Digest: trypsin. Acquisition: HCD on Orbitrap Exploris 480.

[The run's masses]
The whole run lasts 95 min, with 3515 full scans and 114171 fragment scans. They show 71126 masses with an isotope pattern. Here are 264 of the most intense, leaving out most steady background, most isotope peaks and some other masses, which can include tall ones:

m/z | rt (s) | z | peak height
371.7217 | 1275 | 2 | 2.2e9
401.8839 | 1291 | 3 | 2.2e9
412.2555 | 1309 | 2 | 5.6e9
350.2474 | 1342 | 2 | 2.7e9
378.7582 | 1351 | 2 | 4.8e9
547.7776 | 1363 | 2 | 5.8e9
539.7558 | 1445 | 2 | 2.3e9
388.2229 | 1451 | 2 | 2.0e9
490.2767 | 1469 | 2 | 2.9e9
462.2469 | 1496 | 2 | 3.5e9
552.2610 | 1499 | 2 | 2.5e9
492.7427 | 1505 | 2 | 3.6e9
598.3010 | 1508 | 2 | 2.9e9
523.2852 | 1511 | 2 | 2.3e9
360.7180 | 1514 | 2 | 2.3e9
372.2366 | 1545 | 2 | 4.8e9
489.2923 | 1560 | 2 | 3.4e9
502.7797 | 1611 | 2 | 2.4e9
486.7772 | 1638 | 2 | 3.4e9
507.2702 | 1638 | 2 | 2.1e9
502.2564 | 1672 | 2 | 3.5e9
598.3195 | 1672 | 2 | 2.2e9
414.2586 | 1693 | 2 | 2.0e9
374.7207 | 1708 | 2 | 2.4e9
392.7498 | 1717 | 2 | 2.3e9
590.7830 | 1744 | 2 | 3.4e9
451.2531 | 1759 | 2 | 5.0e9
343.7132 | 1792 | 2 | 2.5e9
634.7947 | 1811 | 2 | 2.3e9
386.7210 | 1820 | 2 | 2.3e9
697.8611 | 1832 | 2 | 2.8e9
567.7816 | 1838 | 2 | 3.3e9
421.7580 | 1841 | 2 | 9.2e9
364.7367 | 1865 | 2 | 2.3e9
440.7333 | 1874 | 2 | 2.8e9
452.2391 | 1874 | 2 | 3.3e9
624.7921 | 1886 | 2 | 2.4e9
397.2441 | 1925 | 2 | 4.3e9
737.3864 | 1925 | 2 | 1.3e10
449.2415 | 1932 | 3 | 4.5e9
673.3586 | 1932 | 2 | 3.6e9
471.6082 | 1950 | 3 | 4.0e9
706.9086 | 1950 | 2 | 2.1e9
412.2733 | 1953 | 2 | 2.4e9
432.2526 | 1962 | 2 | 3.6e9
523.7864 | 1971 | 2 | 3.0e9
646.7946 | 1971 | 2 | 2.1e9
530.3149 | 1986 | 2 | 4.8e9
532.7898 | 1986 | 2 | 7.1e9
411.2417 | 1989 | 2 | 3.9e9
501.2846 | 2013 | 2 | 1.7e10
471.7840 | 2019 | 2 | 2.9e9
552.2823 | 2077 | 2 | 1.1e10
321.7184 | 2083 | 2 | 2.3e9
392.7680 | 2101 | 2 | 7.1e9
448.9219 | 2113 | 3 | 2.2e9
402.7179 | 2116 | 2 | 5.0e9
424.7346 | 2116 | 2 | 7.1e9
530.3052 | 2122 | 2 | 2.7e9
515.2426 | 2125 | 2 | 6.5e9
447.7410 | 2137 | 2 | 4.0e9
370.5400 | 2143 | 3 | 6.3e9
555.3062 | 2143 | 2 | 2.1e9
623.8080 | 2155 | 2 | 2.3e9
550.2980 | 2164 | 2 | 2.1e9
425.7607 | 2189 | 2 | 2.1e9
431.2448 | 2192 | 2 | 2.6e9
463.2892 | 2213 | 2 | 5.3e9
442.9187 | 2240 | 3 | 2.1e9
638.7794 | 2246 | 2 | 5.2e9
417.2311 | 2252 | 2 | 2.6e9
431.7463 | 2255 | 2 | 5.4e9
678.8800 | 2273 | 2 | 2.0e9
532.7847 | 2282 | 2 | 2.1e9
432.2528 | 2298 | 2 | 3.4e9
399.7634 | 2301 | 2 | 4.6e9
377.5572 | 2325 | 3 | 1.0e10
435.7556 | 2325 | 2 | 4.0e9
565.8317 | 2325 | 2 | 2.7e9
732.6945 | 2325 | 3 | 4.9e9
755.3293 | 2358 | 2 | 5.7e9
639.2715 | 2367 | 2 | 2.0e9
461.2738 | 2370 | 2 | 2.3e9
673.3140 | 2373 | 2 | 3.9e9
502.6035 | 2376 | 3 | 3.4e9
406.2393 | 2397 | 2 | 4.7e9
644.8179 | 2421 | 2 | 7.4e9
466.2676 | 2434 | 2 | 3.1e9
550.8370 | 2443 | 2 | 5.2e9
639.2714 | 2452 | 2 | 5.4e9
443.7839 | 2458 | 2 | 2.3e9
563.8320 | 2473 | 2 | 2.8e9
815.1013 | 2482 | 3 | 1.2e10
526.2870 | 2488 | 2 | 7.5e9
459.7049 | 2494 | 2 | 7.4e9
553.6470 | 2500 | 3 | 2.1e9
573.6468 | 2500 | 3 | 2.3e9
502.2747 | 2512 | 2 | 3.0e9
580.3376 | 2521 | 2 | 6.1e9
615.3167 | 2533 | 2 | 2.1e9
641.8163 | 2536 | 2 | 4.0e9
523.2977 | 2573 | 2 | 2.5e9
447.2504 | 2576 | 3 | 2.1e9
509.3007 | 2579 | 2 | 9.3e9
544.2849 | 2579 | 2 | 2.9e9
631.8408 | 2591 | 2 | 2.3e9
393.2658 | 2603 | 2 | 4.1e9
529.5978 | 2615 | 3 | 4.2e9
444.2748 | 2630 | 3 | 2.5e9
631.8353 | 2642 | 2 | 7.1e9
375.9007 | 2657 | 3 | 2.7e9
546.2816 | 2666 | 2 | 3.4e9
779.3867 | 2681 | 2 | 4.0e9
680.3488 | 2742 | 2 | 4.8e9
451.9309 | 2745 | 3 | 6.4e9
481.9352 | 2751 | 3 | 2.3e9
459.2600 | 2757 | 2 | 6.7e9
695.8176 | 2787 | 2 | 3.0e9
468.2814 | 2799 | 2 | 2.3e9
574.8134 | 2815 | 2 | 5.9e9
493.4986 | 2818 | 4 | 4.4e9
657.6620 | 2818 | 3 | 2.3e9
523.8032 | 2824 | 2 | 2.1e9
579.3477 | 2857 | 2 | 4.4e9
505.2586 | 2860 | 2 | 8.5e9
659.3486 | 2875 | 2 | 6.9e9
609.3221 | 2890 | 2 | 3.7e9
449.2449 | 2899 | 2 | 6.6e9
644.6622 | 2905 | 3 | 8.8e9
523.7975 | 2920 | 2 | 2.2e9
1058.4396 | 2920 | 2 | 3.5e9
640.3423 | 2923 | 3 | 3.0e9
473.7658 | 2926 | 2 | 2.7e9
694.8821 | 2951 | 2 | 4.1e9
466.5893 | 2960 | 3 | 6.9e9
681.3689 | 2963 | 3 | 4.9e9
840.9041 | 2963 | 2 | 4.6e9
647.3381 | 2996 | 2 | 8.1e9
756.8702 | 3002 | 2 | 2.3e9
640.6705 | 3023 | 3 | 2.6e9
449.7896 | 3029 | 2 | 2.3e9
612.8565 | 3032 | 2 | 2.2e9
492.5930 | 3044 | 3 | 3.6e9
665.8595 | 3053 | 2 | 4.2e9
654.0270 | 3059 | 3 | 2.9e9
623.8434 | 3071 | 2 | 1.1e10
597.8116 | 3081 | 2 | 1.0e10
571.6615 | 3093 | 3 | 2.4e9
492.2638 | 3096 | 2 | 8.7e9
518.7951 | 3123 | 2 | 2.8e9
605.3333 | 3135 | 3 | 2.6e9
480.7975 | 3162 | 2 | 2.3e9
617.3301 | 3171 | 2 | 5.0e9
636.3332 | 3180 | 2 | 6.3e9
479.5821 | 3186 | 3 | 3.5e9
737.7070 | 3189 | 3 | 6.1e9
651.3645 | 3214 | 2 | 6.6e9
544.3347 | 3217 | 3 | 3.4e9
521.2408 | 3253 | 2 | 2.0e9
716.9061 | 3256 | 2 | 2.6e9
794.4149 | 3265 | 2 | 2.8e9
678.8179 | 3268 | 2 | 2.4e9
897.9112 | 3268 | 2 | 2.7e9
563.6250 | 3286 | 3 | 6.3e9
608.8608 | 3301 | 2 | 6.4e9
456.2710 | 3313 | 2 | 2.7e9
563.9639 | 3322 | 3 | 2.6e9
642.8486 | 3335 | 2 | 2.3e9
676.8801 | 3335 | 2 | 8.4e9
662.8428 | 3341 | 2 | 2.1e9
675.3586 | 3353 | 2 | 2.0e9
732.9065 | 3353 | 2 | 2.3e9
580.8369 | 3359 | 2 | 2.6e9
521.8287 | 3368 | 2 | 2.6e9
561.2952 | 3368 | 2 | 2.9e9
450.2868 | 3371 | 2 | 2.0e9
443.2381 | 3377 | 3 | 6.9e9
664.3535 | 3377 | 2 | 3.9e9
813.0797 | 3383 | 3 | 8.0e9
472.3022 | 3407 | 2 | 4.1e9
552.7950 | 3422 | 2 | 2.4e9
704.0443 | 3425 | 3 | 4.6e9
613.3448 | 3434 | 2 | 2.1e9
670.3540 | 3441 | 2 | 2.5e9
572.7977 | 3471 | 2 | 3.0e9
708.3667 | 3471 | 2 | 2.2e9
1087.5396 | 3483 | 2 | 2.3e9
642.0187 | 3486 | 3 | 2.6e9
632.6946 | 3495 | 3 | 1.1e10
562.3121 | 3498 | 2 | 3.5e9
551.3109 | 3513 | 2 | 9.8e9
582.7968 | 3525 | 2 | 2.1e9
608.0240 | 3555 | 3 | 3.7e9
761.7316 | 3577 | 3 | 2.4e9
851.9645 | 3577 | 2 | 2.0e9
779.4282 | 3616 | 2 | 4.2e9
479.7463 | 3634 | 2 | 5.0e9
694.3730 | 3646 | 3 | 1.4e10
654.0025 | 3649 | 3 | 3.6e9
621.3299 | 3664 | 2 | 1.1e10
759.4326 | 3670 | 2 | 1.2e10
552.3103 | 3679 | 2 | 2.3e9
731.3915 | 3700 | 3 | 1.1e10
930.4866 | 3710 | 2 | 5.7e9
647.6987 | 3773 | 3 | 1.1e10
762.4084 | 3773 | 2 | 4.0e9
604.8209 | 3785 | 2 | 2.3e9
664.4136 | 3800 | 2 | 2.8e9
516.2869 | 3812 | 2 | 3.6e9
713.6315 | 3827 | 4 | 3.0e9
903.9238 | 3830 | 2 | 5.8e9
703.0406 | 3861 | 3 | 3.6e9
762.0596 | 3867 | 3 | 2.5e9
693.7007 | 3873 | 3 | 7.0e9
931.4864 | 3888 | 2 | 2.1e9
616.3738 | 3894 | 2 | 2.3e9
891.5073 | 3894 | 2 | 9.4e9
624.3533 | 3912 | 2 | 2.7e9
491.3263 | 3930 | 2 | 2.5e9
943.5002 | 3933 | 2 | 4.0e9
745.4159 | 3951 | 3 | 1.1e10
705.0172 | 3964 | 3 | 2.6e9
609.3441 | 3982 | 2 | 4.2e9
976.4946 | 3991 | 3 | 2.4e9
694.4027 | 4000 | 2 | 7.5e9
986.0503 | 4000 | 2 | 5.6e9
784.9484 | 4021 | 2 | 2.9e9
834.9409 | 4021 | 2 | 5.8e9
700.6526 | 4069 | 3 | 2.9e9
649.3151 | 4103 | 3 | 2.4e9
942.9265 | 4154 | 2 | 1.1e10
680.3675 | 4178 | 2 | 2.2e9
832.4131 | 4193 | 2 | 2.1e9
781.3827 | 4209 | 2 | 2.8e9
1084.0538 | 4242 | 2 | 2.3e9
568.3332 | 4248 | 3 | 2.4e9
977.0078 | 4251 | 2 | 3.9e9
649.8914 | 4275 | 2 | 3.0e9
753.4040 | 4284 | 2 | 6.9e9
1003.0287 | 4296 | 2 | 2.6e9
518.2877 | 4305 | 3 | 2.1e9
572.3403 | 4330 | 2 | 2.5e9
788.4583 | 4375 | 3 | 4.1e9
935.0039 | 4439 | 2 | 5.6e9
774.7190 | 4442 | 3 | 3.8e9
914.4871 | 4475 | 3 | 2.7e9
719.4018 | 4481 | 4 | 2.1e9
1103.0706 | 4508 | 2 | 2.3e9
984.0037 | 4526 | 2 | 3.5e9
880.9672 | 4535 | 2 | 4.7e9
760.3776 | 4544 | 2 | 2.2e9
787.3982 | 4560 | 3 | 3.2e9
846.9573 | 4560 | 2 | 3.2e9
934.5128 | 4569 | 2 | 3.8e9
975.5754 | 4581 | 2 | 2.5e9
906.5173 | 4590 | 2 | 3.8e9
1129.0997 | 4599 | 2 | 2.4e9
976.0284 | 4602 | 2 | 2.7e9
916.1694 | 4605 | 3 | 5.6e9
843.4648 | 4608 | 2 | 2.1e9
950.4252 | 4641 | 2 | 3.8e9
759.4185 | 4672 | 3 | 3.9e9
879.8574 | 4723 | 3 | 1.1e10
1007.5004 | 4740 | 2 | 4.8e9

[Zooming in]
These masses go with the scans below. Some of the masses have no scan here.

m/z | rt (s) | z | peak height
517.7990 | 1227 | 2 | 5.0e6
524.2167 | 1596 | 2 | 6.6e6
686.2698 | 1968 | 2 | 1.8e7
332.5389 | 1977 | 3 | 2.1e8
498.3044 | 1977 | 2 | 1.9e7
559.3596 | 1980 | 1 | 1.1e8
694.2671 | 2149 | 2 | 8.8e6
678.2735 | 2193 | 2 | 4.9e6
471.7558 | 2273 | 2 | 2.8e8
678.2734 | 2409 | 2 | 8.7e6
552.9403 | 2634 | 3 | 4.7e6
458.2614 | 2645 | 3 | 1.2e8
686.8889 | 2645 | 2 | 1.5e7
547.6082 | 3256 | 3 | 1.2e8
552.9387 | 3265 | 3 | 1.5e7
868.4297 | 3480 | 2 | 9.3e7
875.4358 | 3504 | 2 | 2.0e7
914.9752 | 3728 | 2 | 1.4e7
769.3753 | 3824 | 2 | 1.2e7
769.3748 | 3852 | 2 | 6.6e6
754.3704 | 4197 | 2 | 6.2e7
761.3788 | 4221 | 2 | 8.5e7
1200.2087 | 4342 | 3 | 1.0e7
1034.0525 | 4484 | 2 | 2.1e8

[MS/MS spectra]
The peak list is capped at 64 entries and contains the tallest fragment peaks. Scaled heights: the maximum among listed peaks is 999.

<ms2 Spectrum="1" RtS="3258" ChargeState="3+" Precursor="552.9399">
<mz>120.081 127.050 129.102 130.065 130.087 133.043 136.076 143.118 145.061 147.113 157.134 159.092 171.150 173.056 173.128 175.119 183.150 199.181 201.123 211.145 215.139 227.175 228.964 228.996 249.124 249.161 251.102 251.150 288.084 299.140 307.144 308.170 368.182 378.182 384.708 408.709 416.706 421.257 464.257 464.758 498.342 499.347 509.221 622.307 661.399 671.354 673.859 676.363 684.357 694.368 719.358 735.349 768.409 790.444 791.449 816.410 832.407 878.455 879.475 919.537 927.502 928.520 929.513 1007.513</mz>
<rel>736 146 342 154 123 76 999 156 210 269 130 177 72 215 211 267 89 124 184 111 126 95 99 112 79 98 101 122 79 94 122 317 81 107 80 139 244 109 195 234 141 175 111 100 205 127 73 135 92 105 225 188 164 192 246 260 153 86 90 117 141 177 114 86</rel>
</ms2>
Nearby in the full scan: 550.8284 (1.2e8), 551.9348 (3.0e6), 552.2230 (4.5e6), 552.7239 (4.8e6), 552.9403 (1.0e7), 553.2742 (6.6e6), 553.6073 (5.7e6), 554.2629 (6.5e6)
Peak assignments:
147.11: y1 +K
307.14: y2 +C[+57.0215]
378.18: y3 +A
509.22: y4 +M
622.31: y5 +L
719.36: y6 +P
816.41: y7 +P
408.71: y7(2+)
308.17: b3 +IGH
421.26: b4 +I
694.37: b6 +WS
129.10: y1-H2O
130.09: y1-NH3
676.36: b6-H2O
143.12: a2
133.04: immonium C(cam)
159.09: immonium W
Proposed peptide: IGHIWSM[+15.9949]PPLMAC[+57.0215]K - high, 98%

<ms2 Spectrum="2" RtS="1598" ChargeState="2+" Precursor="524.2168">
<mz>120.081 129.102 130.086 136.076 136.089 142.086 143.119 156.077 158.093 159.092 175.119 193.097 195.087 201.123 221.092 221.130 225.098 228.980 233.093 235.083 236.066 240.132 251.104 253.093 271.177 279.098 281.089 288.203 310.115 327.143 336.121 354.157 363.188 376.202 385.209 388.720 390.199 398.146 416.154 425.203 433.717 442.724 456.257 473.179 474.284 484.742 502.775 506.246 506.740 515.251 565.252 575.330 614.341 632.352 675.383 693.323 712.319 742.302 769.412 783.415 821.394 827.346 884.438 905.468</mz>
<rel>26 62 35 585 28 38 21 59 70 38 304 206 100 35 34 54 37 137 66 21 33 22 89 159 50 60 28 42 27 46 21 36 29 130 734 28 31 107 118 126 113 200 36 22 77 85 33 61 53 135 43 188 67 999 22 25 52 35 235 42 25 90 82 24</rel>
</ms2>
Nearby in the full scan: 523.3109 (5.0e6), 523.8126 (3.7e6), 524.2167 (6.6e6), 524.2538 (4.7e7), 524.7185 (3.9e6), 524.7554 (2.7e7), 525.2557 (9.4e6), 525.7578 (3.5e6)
Peak assignments:
363.19: y3 +SEK
565.25: y5 +SD
712.32: y6 +F
827.35: y7 +D
221.09: b2 +GY
336.12: b3 +D
129.10: y1-H2O
130.09: y1-NH3
193.10: a2
120.08: immonium F
136.08: immonium Y
Proposed peptide: GYDFSDSEK - fairly high, 95%
Looks chimeric with: YDHGTWLR, 2+, precursor 524.25. Ions: y1 175.12, b2 279.10, y2 288.20, b4 473.18, y3 474.28, y4 575.33, y5 632.35, y6 769.41, y7 884.44

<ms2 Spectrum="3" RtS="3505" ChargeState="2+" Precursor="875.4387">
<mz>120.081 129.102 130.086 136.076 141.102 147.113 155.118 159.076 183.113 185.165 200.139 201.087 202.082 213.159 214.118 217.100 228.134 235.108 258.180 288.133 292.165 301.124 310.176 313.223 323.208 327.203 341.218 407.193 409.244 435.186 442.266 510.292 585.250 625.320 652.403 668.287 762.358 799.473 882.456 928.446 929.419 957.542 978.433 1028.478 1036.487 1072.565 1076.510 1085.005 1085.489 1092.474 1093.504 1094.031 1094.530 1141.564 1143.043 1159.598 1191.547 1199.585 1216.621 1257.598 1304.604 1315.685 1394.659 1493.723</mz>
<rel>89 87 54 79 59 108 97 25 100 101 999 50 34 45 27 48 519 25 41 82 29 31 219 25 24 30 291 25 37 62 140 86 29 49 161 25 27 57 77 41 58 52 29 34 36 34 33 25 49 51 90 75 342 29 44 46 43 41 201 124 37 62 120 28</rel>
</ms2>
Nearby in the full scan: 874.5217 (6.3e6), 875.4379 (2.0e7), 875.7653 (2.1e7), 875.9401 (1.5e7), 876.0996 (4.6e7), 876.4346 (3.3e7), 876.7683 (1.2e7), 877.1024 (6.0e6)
Peak assignments: nothing assigned
Proposed peptide: unknown

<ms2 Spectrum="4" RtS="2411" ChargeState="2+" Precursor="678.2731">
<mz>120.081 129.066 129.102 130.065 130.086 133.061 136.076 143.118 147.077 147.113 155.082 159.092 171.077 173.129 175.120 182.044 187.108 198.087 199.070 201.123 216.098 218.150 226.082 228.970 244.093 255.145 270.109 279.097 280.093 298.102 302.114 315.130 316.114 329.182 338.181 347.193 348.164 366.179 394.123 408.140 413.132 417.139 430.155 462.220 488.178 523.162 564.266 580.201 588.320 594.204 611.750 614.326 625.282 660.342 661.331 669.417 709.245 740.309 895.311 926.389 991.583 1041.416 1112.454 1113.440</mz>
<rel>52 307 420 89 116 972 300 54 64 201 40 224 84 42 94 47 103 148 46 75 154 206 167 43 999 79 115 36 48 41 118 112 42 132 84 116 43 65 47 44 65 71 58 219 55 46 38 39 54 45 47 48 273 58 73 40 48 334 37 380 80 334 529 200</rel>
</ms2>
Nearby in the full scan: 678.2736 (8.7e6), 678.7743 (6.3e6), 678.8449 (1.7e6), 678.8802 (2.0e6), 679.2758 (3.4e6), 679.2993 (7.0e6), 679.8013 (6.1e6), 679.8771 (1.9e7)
Peak assignments:
147.11: y1 +K
218.15: y2 +A
347.19: y3 +E
462.22: y4 +D
625.28: y5 +Y
740.31: y6 +D
926.39: y7 +W
1041.42: y8 +D
1112.45: y9 +A
244.09: b2 +DQ
315.13: b3 +A
430.16: b4 +D
129.10: y1-H2O
130.09: y1-NH3
201.12: y2-NH3
329.18: y3-H2O
611.75: y10-H2O(2+)
226.08: b2-H2O
298.10: b3-NH3
413.13: b4-NH3
216.10: a2
279.10: int(DY)
302.11: int(DW)
316.11: int(DEA)
394.12: int(DYD)
408.14: int(YDE)
417.14: int(DWD)
488.18: int(ADWD)
580.20: int(DWDY)
136.08: immonium Y
159.09: immonium W
Proposed peptide: DQADWDYDEAK - high, 99%

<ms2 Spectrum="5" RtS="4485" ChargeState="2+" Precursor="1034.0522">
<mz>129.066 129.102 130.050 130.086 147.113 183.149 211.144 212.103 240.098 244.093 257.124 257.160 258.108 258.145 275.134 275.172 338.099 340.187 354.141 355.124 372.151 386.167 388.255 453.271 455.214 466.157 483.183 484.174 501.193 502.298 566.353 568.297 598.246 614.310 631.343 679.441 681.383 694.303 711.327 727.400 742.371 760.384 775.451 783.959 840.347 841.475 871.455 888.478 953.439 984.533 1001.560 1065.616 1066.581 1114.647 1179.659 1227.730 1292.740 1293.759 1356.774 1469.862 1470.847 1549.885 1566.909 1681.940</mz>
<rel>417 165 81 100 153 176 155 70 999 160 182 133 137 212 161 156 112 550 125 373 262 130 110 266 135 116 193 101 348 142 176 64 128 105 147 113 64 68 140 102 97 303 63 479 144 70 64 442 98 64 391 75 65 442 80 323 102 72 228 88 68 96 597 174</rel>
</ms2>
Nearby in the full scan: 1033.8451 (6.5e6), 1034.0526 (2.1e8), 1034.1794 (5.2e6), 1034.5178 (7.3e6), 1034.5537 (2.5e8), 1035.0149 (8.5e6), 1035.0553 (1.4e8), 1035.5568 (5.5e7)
Peak assignments:
147.11: y1 +K
275.17: y2 +Q
388.26: y3 +L
502.30: y4 +N
631.34: y5 +E
760.38: y6 +E
888.48: y7 +K
1001.56: y8 +L
1114.65: y9 +L
1227.73: y10 +I
1356.77: y11 +E
1469.86: y12 +L
1566.91: y13 +P
783.96: y13(2+)
1681.94: y14 +D
841.48: y14(2+)
130.05: b1 +[+42.0106]-S
258.11: b2 +Q
386.17: b3 +Q
501.19: b4 +D
598.25: b5 +P
711.33: b6 +L
129.10: y1-H2O
130.09: y1-NH3
257.16: y2-H2O
258.15: y2-NH3
614.31: y5-NH3
742.37: y6-H2O
871.46: y7-NH3
984.53: y8-NH3
1549.89: y13-NH3
775.45: y13-NH3(2+)
240.10: b2-H2O
483.18: b4-H2O
694.30: b6-NH3
183.15: int(PL-CO)
211.14: int(PL)
244.09: int(QD)
257.12: int(QQ)
340.19: int(PLE)
372.15: int(QQD)
453.27: int(PLEI)
455.21: int(DPLE)
566.35: int(PLEIL)
679.44: int(PLEILL)
Proposed peptide: [+42.0106]-SQQDPLEILLKEENLQK - high, 99%

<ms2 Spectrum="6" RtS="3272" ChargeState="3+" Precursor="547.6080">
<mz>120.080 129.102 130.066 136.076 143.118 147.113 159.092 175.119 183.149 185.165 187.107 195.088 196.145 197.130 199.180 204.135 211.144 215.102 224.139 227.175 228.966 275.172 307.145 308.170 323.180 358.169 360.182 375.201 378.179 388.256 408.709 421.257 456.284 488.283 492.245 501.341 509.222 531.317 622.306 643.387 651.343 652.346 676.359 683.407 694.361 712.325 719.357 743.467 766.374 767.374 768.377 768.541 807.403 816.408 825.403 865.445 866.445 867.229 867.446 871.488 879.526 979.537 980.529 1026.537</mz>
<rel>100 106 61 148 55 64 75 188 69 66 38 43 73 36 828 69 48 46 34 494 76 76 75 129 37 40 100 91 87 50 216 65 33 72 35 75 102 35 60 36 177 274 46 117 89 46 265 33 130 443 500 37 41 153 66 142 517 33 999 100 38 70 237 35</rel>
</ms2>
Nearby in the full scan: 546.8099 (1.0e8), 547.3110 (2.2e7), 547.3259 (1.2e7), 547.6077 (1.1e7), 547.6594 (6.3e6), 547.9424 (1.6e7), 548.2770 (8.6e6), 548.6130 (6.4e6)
Against scan 1, the neutral mass is about 16.00 Da lighter. Recurring here: scan 1's y1, y2, y3, y4, y5, y6, y7 and y7(2+).
Peak assignments:
147.11: y1 +K
307.15: y2 +C[+57.0215]
378.18: y3 +A
509.22: y4 +M
622.31: y5 +L
719.36: y6 +P
360.18: y6(2+)
816.41: y7 +P
408.71: y7(2+)
308.17: b3 +IGH
421.26: b4 +I
694.36: b6 +WS
825.40: b7 +M
129.10: y1-H2O
676.36: b6-H2O
807.40: b7-H2O
143.12: a2
159.09: immonium W
Proposed peptide: IGHIWSMPPLMAC[+57.0215]K - high, 99%
Looks chimeric with: LLVDYLAER, 2+, precursor 546.31. Ions: y1 175.12, b2 227.18, y3 375.20, y4 488.28, y5 651.34, y6 766.37, y7 865.45

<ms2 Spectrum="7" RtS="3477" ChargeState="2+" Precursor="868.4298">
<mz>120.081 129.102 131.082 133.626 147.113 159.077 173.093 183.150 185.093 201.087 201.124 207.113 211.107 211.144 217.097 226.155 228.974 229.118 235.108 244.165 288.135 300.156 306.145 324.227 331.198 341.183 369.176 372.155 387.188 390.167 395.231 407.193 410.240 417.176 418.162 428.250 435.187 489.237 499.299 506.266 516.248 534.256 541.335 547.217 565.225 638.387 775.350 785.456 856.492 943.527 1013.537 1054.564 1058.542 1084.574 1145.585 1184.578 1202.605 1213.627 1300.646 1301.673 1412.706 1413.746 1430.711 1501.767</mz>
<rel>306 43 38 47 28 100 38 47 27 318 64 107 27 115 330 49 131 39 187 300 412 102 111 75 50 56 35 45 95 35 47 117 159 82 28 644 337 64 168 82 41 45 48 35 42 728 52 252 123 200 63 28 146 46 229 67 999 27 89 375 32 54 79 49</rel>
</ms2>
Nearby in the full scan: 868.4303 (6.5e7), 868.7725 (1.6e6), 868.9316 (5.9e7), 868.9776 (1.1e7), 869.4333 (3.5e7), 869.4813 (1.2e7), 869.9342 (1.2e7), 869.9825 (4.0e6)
Peak assignments:
147.11: y1 +K
244.17: y2 +P
331.20: y3 +S
428.25: y4 +P
541.34: y5 +L
638.39: y6 +P
785.46: y7 +F
856.49: y8 +A
943.53: y9 +S
1058.54: y10 +D
1145.59: y11 +S
1202.61: y12 +G
1301.67: y13 +V
1430.71: y14 +E
235.11: b2 +FS
306.15: b3 +A
435.19: b4 +E
534.26: b5 +V
129.10: y1-H2O
226.16: y2-H2O
410.24: y4-H2O
1412.71: y14-H2O
217.10: b2-H2O
288.14: b3-H2O
417.18: b4-H2O
516.25: b5-H2O
207.11: a2
407.19: a4
131.08: int(SA-CO)
159.08: int(SA)
173.09: int(AE-CO)
183.15: int(PL-CO)
185.09: int(PS)
201.09: int(AE)
201.12: int(EV-CO)
211.11: int(EV-H2O)
211.14: int(PL)
229.12: int(EV)
300.16: int(AEV)
387.19: int(SAEV)
395.23: int(PLPS)
120.08: immonium F
Proposed peptide: FSAEVGSDSAFPLPSPK - high, 99%

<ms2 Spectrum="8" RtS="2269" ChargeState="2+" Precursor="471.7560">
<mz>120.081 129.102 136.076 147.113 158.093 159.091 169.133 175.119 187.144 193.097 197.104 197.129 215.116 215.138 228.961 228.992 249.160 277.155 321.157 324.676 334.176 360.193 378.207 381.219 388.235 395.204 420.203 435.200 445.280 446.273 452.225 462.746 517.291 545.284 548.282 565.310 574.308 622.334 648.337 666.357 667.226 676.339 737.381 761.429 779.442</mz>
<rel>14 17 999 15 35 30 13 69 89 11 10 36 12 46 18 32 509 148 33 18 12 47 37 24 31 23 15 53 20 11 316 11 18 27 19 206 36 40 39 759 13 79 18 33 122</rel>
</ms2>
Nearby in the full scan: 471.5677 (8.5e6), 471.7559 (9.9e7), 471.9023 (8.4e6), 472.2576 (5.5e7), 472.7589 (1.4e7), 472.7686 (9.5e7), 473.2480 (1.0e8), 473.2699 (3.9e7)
Peak assignments:
175.12: y1 +R
395.20: y3 +GY
452.23: y4 +G
565.31: y5 +L
666.36: y6 +T
779.44: y7 +L
277.16: b2 +YL
378.21: b3 +T
158.09: y1-NH3
321.16: y2-NH3
435.20: y4-NH3
548.28: y5-NH3
324.68: y6-H2O(2+)
761.43: y7-H2O
381.22: y7-H2O(2+)
360.19: b3-H2O
249.16: a2
462.75: precursor-H2O(2+)
187.14: int(LT-CO)
197.13: int(LT-H2O)
215.14: int(LT)
136.08: immonium Y
Proposed peptide: YLTLGGYR - high, 98%

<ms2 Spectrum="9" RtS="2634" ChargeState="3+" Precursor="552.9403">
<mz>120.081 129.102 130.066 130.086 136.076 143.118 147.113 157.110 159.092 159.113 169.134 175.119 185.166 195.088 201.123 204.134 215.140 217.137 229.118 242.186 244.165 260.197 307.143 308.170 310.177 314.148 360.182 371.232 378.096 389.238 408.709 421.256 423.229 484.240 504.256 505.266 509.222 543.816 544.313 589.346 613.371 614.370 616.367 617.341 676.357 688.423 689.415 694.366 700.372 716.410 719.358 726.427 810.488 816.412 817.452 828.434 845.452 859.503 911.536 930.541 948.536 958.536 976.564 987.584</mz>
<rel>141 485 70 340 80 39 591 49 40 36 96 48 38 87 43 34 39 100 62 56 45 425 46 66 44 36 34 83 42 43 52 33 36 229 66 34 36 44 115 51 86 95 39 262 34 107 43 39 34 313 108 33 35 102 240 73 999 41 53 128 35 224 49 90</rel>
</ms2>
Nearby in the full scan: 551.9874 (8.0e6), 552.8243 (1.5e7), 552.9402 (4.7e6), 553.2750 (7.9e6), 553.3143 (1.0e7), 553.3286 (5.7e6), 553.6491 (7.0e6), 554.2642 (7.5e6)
The same precursor as scan 1, but 10 min earlier. The peaks in common include that scan's b4, b6, y1, y2, y4, y6, y7 and y7(2+).
Peak assignments:
147.11: y1 +K
307.14: y2 +C[+57.0215]
509.22: y4 +MA
719.36: y6 +PL
360.18: y6(2+)
816.41: y7 +P
408.71: y7(2+)
308.17: b3 +IGH
421.26: b4 +I
694.37: b6 +WS
129.10: y1-H2O
130.09: y1-NH3
676.36: b6-H2O
143.12: a2
159.09: immonium W
Proposed peptide: IGHIWSM[+15.9949]PPLMAC[+57.0215]K - high, 99%

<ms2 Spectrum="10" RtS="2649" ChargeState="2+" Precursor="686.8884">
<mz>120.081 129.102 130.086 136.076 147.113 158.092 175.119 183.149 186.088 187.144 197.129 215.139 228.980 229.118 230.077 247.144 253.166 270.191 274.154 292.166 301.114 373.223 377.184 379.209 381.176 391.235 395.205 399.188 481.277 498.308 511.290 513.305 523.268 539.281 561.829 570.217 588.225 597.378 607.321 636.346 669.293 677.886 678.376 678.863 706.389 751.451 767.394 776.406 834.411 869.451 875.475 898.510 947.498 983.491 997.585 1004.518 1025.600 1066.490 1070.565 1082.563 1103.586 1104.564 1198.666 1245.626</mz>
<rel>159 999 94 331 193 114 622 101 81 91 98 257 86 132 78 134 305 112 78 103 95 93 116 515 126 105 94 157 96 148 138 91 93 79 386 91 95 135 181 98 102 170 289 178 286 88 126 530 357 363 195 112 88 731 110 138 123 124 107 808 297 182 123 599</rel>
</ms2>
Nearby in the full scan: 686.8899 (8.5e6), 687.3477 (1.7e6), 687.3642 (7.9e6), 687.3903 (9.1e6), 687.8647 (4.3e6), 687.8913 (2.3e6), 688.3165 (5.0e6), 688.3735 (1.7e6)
Peak assignments:
175.12: y1 +R
776.41: y7
875.48: y8 +V
1004.52: y9 +E
1103.59: y10 +V
270.19: b2 +LR
498.31: b4 +VE
597.38: b5 +V
751.45: b7 +PG
898.51: b8 +F
997.59: b9 +V
1198.67: b11 +SN
158.09: y1-NH3
253.17: b2-NH3
481.28: b4-NH3
677.89: precursor-H2O(2+)
678.38: precursor-NH3(2+)
120.08: immonium F
Proposed peptide: LRVEVPGFVSNR - high, 99%

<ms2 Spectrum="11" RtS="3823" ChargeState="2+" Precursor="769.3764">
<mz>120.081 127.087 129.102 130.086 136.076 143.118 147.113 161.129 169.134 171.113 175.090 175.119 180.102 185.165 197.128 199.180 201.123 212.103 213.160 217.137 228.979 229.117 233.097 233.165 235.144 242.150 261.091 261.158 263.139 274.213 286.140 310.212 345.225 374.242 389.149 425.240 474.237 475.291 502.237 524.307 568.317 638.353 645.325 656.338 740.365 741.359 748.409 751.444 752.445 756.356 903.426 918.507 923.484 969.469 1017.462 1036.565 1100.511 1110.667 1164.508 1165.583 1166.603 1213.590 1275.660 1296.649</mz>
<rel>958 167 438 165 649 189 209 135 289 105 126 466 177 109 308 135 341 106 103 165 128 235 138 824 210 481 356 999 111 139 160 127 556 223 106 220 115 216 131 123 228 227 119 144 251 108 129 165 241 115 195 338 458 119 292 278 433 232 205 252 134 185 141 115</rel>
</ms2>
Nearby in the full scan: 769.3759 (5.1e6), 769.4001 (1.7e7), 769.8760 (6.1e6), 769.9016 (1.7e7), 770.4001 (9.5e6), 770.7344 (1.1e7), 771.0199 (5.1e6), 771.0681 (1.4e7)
Peak assignments: nothing assigned
Proposed peptide: not identified

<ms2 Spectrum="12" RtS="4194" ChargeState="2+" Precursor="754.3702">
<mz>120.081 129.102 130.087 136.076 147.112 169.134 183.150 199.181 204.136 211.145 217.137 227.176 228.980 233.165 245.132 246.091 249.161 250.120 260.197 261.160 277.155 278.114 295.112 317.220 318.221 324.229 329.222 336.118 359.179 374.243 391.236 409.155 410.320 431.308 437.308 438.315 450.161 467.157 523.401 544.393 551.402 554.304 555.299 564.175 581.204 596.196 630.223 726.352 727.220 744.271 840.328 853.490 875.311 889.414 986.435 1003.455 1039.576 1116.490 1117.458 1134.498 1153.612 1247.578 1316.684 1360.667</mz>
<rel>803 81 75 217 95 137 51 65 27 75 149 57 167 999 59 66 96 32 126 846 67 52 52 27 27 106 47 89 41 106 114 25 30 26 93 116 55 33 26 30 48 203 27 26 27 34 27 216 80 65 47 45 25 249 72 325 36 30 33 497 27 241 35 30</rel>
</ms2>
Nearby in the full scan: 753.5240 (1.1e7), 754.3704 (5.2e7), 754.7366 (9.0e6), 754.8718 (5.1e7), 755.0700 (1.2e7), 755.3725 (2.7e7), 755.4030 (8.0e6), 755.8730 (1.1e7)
Peak assignments:
147.11: y1 +K
260.20: y2 +L
391.24: y3 +M
554.30: y4 +Y
726.35: y6 +GD
889.41: y7 +Y
1003.46: y8 +N
1134.50: y9 +M
1247.58: y10 +I
1360.67: y11 +L
261.16: b2 +FL
374.24: b3 +I
129.10: y1-H2O
130.09: y1-NH3
986.44: y8-NH3
1116.49: y9-H2O
1117.46: y9-NH3
233.17: a2
199.18: int(LI-CO)
217.14: int(IM-CO)
227.18: int(LI)
245.13: int(IM)
246.09: int(MN)
250.12: int(NY-CO)
278.11: int(NY)
295.11: int(YM)
336.12: int(YGD)
409.16: int(MNY)
450.16: int(NYGD)
467.16: int(GDYM)
120.08: immonium F
136.08: immonium Y
Proposed peptide: FLIMNYGDYMLK - high, 99%

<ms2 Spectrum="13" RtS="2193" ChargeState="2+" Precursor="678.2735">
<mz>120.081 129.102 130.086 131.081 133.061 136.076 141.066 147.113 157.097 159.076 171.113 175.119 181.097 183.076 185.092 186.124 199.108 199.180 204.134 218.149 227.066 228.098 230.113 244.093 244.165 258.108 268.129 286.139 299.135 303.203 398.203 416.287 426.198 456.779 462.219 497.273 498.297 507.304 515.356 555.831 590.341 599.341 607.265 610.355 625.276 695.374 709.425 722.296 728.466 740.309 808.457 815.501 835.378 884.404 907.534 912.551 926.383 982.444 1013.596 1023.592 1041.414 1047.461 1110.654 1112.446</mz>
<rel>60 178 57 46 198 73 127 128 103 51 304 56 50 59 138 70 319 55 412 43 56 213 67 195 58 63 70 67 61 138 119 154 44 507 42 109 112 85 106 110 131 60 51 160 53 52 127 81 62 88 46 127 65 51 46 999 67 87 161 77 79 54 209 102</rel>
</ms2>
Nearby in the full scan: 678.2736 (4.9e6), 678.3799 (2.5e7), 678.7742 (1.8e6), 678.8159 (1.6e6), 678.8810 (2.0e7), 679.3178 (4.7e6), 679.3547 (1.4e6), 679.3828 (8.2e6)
Same precursor as scan 4, but 4 min earlier. Shared peaks include scan 4's y1, y2, y4, y5, y6, y7, y8 and y9.
Peak assignments:
147.11: y1 +K
218.15: y2 +A
462.22: y4 +DE
625.28: y5 +Y
740.31: y6 +D
926.38: y7 +W
1041.41: y8 +D
1112.45: y9 +A
244.09: b2 +DQ
129.10: y1-H2O
130.09: y1-NH3
607.27: y5-H2O
722.30: y6-H2O
227.07: b2-NH3
136.08: immonium Y
Proposed peptide: DQADWDYDEAK - fairly high, 90%

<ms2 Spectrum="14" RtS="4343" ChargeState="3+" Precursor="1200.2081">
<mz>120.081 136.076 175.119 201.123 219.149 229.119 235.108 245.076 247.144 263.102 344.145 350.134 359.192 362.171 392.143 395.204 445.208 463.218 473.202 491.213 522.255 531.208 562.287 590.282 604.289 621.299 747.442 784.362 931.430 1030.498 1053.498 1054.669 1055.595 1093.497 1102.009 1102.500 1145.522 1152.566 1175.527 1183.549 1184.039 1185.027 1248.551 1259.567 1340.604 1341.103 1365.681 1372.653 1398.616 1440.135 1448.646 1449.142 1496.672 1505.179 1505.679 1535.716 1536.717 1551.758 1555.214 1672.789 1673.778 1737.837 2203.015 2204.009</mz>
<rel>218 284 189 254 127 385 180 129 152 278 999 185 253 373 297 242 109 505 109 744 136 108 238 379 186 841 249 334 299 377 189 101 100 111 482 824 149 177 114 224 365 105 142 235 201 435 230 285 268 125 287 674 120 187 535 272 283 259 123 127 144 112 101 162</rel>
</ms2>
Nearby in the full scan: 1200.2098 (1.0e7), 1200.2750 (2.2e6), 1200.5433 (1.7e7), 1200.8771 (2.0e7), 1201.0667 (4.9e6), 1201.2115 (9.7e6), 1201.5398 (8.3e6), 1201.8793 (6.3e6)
Peak assignments:
175.12: y1 +R
395.20: y3 +GY
621.30: y5 +PE
784.36: y6 +Y
931.43: y7 +F
1030.50: y8 +V
1145.52: y9 +D
1259.57: y10 +N
1372.65: y11 +L
1535.72: y12 +Y
1672.79: y13 +H
1102.01: y18(2+)
1340.60: y22(2+)
1505.18: y25(2+) +ITD
229.12: b2 +VE
344.15: b3 +D
491.21: b4 +F
590.28: b5 +V
473.20: b4-H2O
201.12: a2
463.22: a4
562.29: a5
219.15: int(FV-CO)
235.11: int(DF-CO)
245.08: int(ED)
247.14: int(FV)
263.10: int(DF)
362.17: int(DFV)
392.14: int(EDF)
120.08: immonium F
136.08: immonium Y
1341.10: y22(2+)+i
1505.68: y25(2+)+i
1536.72: y12+i
1673.78: y13+i
Proposed peptide: VEDFVITDGQEYPMSTNHYLNDVFYPEGYR - high, 99%
Looks chimeric with: ADYVTNWWNVVNWDYAEKK, 2+, precursor 1201.07. Ions: b3 350.13, y8 1053.50, y9 1152.57, y11 1365.68, y12 1551.76, y13 1737.84

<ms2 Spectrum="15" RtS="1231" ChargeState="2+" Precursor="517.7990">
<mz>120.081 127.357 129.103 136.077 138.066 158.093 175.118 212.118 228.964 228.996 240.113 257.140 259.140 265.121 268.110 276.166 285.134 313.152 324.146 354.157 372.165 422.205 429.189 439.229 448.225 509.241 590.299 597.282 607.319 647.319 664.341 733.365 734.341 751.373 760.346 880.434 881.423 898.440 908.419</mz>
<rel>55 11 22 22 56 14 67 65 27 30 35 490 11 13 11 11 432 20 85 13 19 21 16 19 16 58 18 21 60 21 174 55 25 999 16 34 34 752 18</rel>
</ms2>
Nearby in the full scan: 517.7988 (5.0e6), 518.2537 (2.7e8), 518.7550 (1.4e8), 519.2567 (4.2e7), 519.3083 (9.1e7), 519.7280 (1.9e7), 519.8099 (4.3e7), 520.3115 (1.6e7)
Peak assignments: nothing assigned
Proposed peptide: unassigned
Part of the spectrum fits: HFSGPAYTR, 2+, precursor 518.25. Ions: y1 175.12, y2 276.17, b2 285.13, b3 372.17, b4 429.19, y3 439.23, b6 597.28, y5 607.32, y6 664.34, y7 751.37, b7 760.35, y8 898.44

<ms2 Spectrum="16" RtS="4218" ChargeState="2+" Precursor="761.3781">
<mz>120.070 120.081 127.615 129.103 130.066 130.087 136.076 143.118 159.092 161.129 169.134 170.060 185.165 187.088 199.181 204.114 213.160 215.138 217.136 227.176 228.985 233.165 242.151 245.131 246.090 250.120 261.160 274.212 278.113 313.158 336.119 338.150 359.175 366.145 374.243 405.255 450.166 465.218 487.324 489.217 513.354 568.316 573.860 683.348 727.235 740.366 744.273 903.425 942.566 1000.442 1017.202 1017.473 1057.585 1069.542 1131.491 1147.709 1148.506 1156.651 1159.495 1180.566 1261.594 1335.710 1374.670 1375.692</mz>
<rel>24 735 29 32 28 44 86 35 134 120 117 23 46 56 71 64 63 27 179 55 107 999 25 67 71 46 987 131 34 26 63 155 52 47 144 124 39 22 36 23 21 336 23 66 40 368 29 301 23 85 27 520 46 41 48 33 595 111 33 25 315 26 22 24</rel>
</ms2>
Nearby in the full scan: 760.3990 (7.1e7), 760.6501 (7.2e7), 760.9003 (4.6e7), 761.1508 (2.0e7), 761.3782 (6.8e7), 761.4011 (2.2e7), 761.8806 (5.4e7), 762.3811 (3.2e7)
Peak assignments: nothing assigned
Proposed peptide: unknown

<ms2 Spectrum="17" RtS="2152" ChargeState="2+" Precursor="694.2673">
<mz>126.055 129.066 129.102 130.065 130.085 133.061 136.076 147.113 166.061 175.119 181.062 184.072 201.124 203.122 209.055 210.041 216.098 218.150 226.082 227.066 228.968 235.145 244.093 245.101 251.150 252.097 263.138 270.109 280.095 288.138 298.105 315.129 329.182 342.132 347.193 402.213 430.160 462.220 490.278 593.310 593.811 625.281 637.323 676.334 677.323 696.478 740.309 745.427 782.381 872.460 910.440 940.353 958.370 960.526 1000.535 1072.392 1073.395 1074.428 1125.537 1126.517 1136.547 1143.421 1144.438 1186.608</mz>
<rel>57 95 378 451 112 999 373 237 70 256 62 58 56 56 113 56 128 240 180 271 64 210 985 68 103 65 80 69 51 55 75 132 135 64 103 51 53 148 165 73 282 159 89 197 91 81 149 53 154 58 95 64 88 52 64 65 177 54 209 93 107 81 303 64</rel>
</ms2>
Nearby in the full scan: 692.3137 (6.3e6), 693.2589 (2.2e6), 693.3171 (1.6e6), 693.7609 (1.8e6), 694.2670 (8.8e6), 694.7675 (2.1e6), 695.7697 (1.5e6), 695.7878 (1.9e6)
Relative to scan 13, this peptide measures about 31.99 Da heavier. Recurring here: that scan's b2, y1, y2, y4, y5 and y6. Shifted by that mass: that scan's y7 to 958.37, y8 to 1073.40, y9 to 1144.44.
Peak assignments:
147.11: y1 +K
218.15: y2 +A
347.19: y3 +E
462.22: y4 +D
625.28: y5 +Y
740.31: y6 +D
958.37: y7 +W[+31.9898]
1073.40: y8 +D
1144.44: y9 +A
244.09: b2 +DQ
315.13: b3 +A
430.16: b4 +D
129.10: y1-H2O
130.09: y1-NH3
201.12: y2-NH3
329.18: y3-H2O
940.35: y7-H2O
226.08: b2-H2O
227.07: b2-NH3
298.11: b3-NH3
216.10: a2
136.08: immonium Y
Proposed peptide: DQADW[+31.9898]DYDEAK - fairly high, 90%

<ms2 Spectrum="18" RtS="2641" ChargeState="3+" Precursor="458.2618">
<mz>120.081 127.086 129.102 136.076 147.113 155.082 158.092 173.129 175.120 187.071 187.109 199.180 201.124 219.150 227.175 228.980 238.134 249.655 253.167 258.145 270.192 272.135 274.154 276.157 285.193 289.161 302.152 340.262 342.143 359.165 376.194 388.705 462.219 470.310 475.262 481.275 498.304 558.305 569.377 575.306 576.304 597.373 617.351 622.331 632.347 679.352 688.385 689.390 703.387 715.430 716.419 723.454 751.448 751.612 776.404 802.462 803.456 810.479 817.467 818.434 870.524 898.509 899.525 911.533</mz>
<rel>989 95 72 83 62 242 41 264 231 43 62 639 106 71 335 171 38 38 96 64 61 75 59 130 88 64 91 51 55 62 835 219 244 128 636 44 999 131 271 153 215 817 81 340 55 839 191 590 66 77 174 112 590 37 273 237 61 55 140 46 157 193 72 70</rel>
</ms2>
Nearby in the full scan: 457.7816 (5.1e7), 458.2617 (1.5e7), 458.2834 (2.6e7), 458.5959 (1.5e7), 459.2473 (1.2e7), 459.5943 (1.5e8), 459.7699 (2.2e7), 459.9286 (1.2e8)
Same neutral mass as scan 10, in a different charge state and at about the same time. The peaks in common include that scan's b2, b4, b5, b7, b8, y1 and y7.
Peak assignments:
175.12: y1 +R
289.16: y2 +N
376.19: y3 +S
475.26: y4 +V
238.13: y4(2+)
622.33: y5 +F
679.35: y6 +G
776.40: y7 +P
388.71: y7(2+)
270.19: b2 +LR
498.30: b4 +VE
249.66: b4(2+)
597.37: b5 +V
751.45: b7 +PG
898.51: b8 +F
158.09: y1-NH3
272.14: y2-NH3
359.17: y3-NH3
253.17: b2-NH3
127.09: b2-NH3(2+)
481.28: b4-NH3
470.31: a4
569.38: a5
723.45: a7
870.52: a8
155.08: int(PG)
187.11: int(VS)
302.15: int(PGF)
120.08: immonium F
Proposed peptide: LRVEVPGFVSNR - high, 99%

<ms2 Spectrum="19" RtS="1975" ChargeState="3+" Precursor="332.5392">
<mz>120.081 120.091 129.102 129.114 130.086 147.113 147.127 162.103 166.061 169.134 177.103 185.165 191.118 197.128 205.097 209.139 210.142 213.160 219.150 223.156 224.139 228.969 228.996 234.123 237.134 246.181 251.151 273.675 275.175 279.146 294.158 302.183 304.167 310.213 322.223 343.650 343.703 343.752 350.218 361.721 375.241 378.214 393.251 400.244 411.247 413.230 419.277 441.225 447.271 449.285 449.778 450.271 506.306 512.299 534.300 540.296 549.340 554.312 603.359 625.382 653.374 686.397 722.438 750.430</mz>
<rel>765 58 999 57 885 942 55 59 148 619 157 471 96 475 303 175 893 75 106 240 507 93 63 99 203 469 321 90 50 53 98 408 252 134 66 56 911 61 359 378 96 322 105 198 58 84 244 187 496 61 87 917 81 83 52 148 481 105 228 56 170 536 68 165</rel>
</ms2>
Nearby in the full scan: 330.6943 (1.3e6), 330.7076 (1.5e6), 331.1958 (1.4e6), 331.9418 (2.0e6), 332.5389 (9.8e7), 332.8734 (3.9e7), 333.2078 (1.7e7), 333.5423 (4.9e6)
Peak assignments:
147.11: y1 +K
246.18: y2 +V
393.25: y3 +F
450.27: y4 +G
549.34: y5 +V
275.18: y5(2+)
686.40: y6 +H
343.70: y6(2+)
400.24: y7(2+) +I
449.78: y8(2+) +V
197.13: b2 +PV
310.21: b3 +I
447.27: b4 +H
224.14: b4(2+)
273.68: b5(2+) +V
603.36: b6 +G
302.18: b6(2+)
750.43: b7 +F
129.10: y1-H2O
130.09: y1-NH3
375.24: y3-H2O
169.13: a2
419.28: a4
722.44: a7
177.10: int(GF-CO)
185.17: int(VI-CO)
205.10: int(GF)
209.14: int(HV-CO)
213.16: int(VI)
223.16: int(IH-CO)
237.13: int(HV)
251.15: int(IH)
294.16: int(HVG)
304.17: int(VGF)
350.22: int(VIH)
441.23: int(HVGF)
449.29: int(VIHV)
120.08: immonium F
Proposed peptide: PVIHVGFVK - high, 99%

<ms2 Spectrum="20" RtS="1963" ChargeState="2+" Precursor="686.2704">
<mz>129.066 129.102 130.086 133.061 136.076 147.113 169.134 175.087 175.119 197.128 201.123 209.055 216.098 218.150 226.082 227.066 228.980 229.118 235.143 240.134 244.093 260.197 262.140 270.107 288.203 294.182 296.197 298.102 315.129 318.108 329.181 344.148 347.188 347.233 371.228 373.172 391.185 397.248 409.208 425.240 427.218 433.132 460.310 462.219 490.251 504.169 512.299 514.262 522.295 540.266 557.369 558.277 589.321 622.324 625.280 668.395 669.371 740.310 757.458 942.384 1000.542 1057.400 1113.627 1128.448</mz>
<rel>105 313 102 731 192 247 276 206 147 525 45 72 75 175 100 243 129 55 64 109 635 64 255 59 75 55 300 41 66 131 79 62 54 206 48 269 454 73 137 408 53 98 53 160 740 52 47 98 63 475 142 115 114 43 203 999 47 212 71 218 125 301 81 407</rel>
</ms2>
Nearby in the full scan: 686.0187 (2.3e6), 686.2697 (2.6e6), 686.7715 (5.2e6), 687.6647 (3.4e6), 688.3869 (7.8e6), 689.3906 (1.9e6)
Relative to scan 13, this peptide measures about 15.99 Da heavier. Shared peaks include scan 13's b2, y1, y2, y4, y5 and y6. Moved by the same mass: that scan's y7 to 942.38, y9 to 1128.45.
Peak assignments:
147.11: y1 +K
218.15: y2 +A
347.19: y3 +E
462.22: y4 +D
625.28: y5 +Y
740.31: y6 +D
942.38: y7 +W[+15.9949]
1128.45: y9 +AD
244.09: b2 +DQ
315.13: b3 +A
129.10: y1-H2O
130.09: y1-NH3
201.12: y2-NH3
329.18: y3-H2O
226.08: b2-H2O
227.07: b2-NH3
298.10: b3-NH3
216.10: a2
433.13: int(DW[+15.9949]D)
504.17: int(ADW[+15.9949]D)
136.08: immonium Y
Proposed peptide: DQADW[+15.9949]DYDEAK - fairly high, 90%

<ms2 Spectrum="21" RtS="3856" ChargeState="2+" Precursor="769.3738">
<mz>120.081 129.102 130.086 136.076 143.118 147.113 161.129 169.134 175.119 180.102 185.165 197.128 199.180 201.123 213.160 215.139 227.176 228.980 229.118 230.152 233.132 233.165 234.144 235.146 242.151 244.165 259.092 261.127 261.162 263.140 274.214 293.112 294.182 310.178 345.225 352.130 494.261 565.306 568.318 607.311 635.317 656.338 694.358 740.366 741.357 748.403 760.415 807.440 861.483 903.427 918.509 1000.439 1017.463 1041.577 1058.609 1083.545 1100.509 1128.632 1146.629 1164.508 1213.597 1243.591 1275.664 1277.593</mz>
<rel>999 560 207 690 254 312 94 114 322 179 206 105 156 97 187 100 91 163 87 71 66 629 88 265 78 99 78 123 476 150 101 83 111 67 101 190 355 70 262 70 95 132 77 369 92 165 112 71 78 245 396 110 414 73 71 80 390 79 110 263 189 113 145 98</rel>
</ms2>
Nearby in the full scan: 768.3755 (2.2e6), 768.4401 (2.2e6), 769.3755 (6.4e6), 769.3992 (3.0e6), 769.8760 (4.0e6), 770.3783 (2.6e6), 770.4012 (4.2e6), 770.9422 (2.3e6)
Peak assignments: nothing assigned
Proposed peptide: unassigned

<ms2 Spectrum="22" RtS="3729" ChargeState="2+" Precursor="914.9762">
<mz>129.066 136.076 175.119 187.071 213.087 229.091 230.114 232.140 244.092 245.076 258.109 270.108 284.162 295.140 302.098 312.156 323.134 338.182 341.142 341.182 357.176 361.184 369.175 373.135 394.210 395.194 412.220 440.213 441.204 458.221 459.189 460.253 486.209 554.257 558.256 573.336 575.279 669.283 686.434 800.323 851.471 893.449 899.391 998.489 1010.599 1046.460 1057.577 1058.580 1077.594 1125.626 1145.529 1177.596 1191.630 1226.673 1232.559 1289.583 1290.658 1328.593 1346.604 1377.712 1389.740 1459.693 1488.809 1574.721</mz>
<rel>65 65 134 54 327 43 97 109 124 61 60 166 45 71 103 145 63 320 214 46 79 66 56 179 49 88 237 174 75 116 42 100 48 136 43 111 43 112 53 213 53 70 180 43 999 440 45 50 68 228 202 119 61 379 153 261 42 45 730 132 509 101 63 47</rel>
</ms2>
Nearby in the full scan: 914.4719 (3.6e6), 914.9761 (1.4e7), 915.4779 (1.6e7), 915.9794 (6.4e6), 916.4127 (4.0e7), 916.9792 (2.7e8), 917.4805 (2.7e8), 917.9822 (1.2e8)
Peak assignments:
175.12: y1 +R
232.14: y2 +G
361.18: y3 +E
460.25: y4 +V
573.34: y5 +I
1010.60: y9
1125.63: y10 +D
1226.67: y11 +T
1389.74: y12 +Y
1488.81: y13 +V
129.07: b2 +AG
341.14: b4 +PD
440.21: b5 +V
323.13: b4-H2O
412.22: a5
270.11: int(GPD)
312.16: int(PDV)
369.18: int(GPDV)
136.08: immonium Y
Proposed peptide: AGPDVYTDPNLIIVEGR - high, 99%

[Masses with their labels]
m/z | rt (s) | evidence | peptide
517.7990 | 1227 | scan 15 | unlabelled
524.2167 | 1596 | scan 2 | GYDFSDSEK
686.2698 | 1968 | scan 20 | DQADW[+15.9949]DYDEAK
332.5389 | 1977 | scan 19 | PVIHVGFVK
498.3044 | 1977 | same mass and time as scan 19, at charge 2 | PVIHVGFVK
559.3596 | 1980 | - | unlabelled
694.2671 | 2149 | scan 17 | DQADW[+31.9898]DYDEAK
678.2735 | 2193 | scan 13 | DQADWDYDEAK
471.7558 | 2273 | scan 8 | YLTLGGYR
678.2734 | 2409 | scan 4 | DQADWDYDEAK
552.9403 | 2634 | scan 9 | IGHIWSM[+15.9949]PPLMAC[+57.0215]K
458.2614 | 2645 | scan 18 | LRVEVPGFVSNR
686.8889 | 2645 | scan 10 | LRVEVPGFVSNR
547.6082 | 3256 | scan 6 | IGHIWSMPPLMAC[+57.0215]K
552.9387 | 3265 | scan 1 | IGHIWSM[+15.9949]PPLMAC[+57.0215]K
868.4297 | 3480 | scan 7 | FSAEVGSDSAFPLPSPK
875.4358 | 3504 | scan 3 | unlabelled
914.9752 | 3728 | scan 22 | AGPDVYTDPNLIIVEGR
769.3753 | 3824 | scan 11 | unlabelled
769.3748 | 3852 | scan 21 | unlabelled
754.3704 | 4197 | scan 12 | FLIMNYGDYMLK
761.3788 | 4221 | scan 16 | unlabelled
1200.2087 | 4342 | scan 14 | VEDFVITDGQEYPMSTNHYLNDVFYPEGYR
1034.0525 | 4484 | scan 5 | [+42.0106]-SQQDPLEILLKEENLQK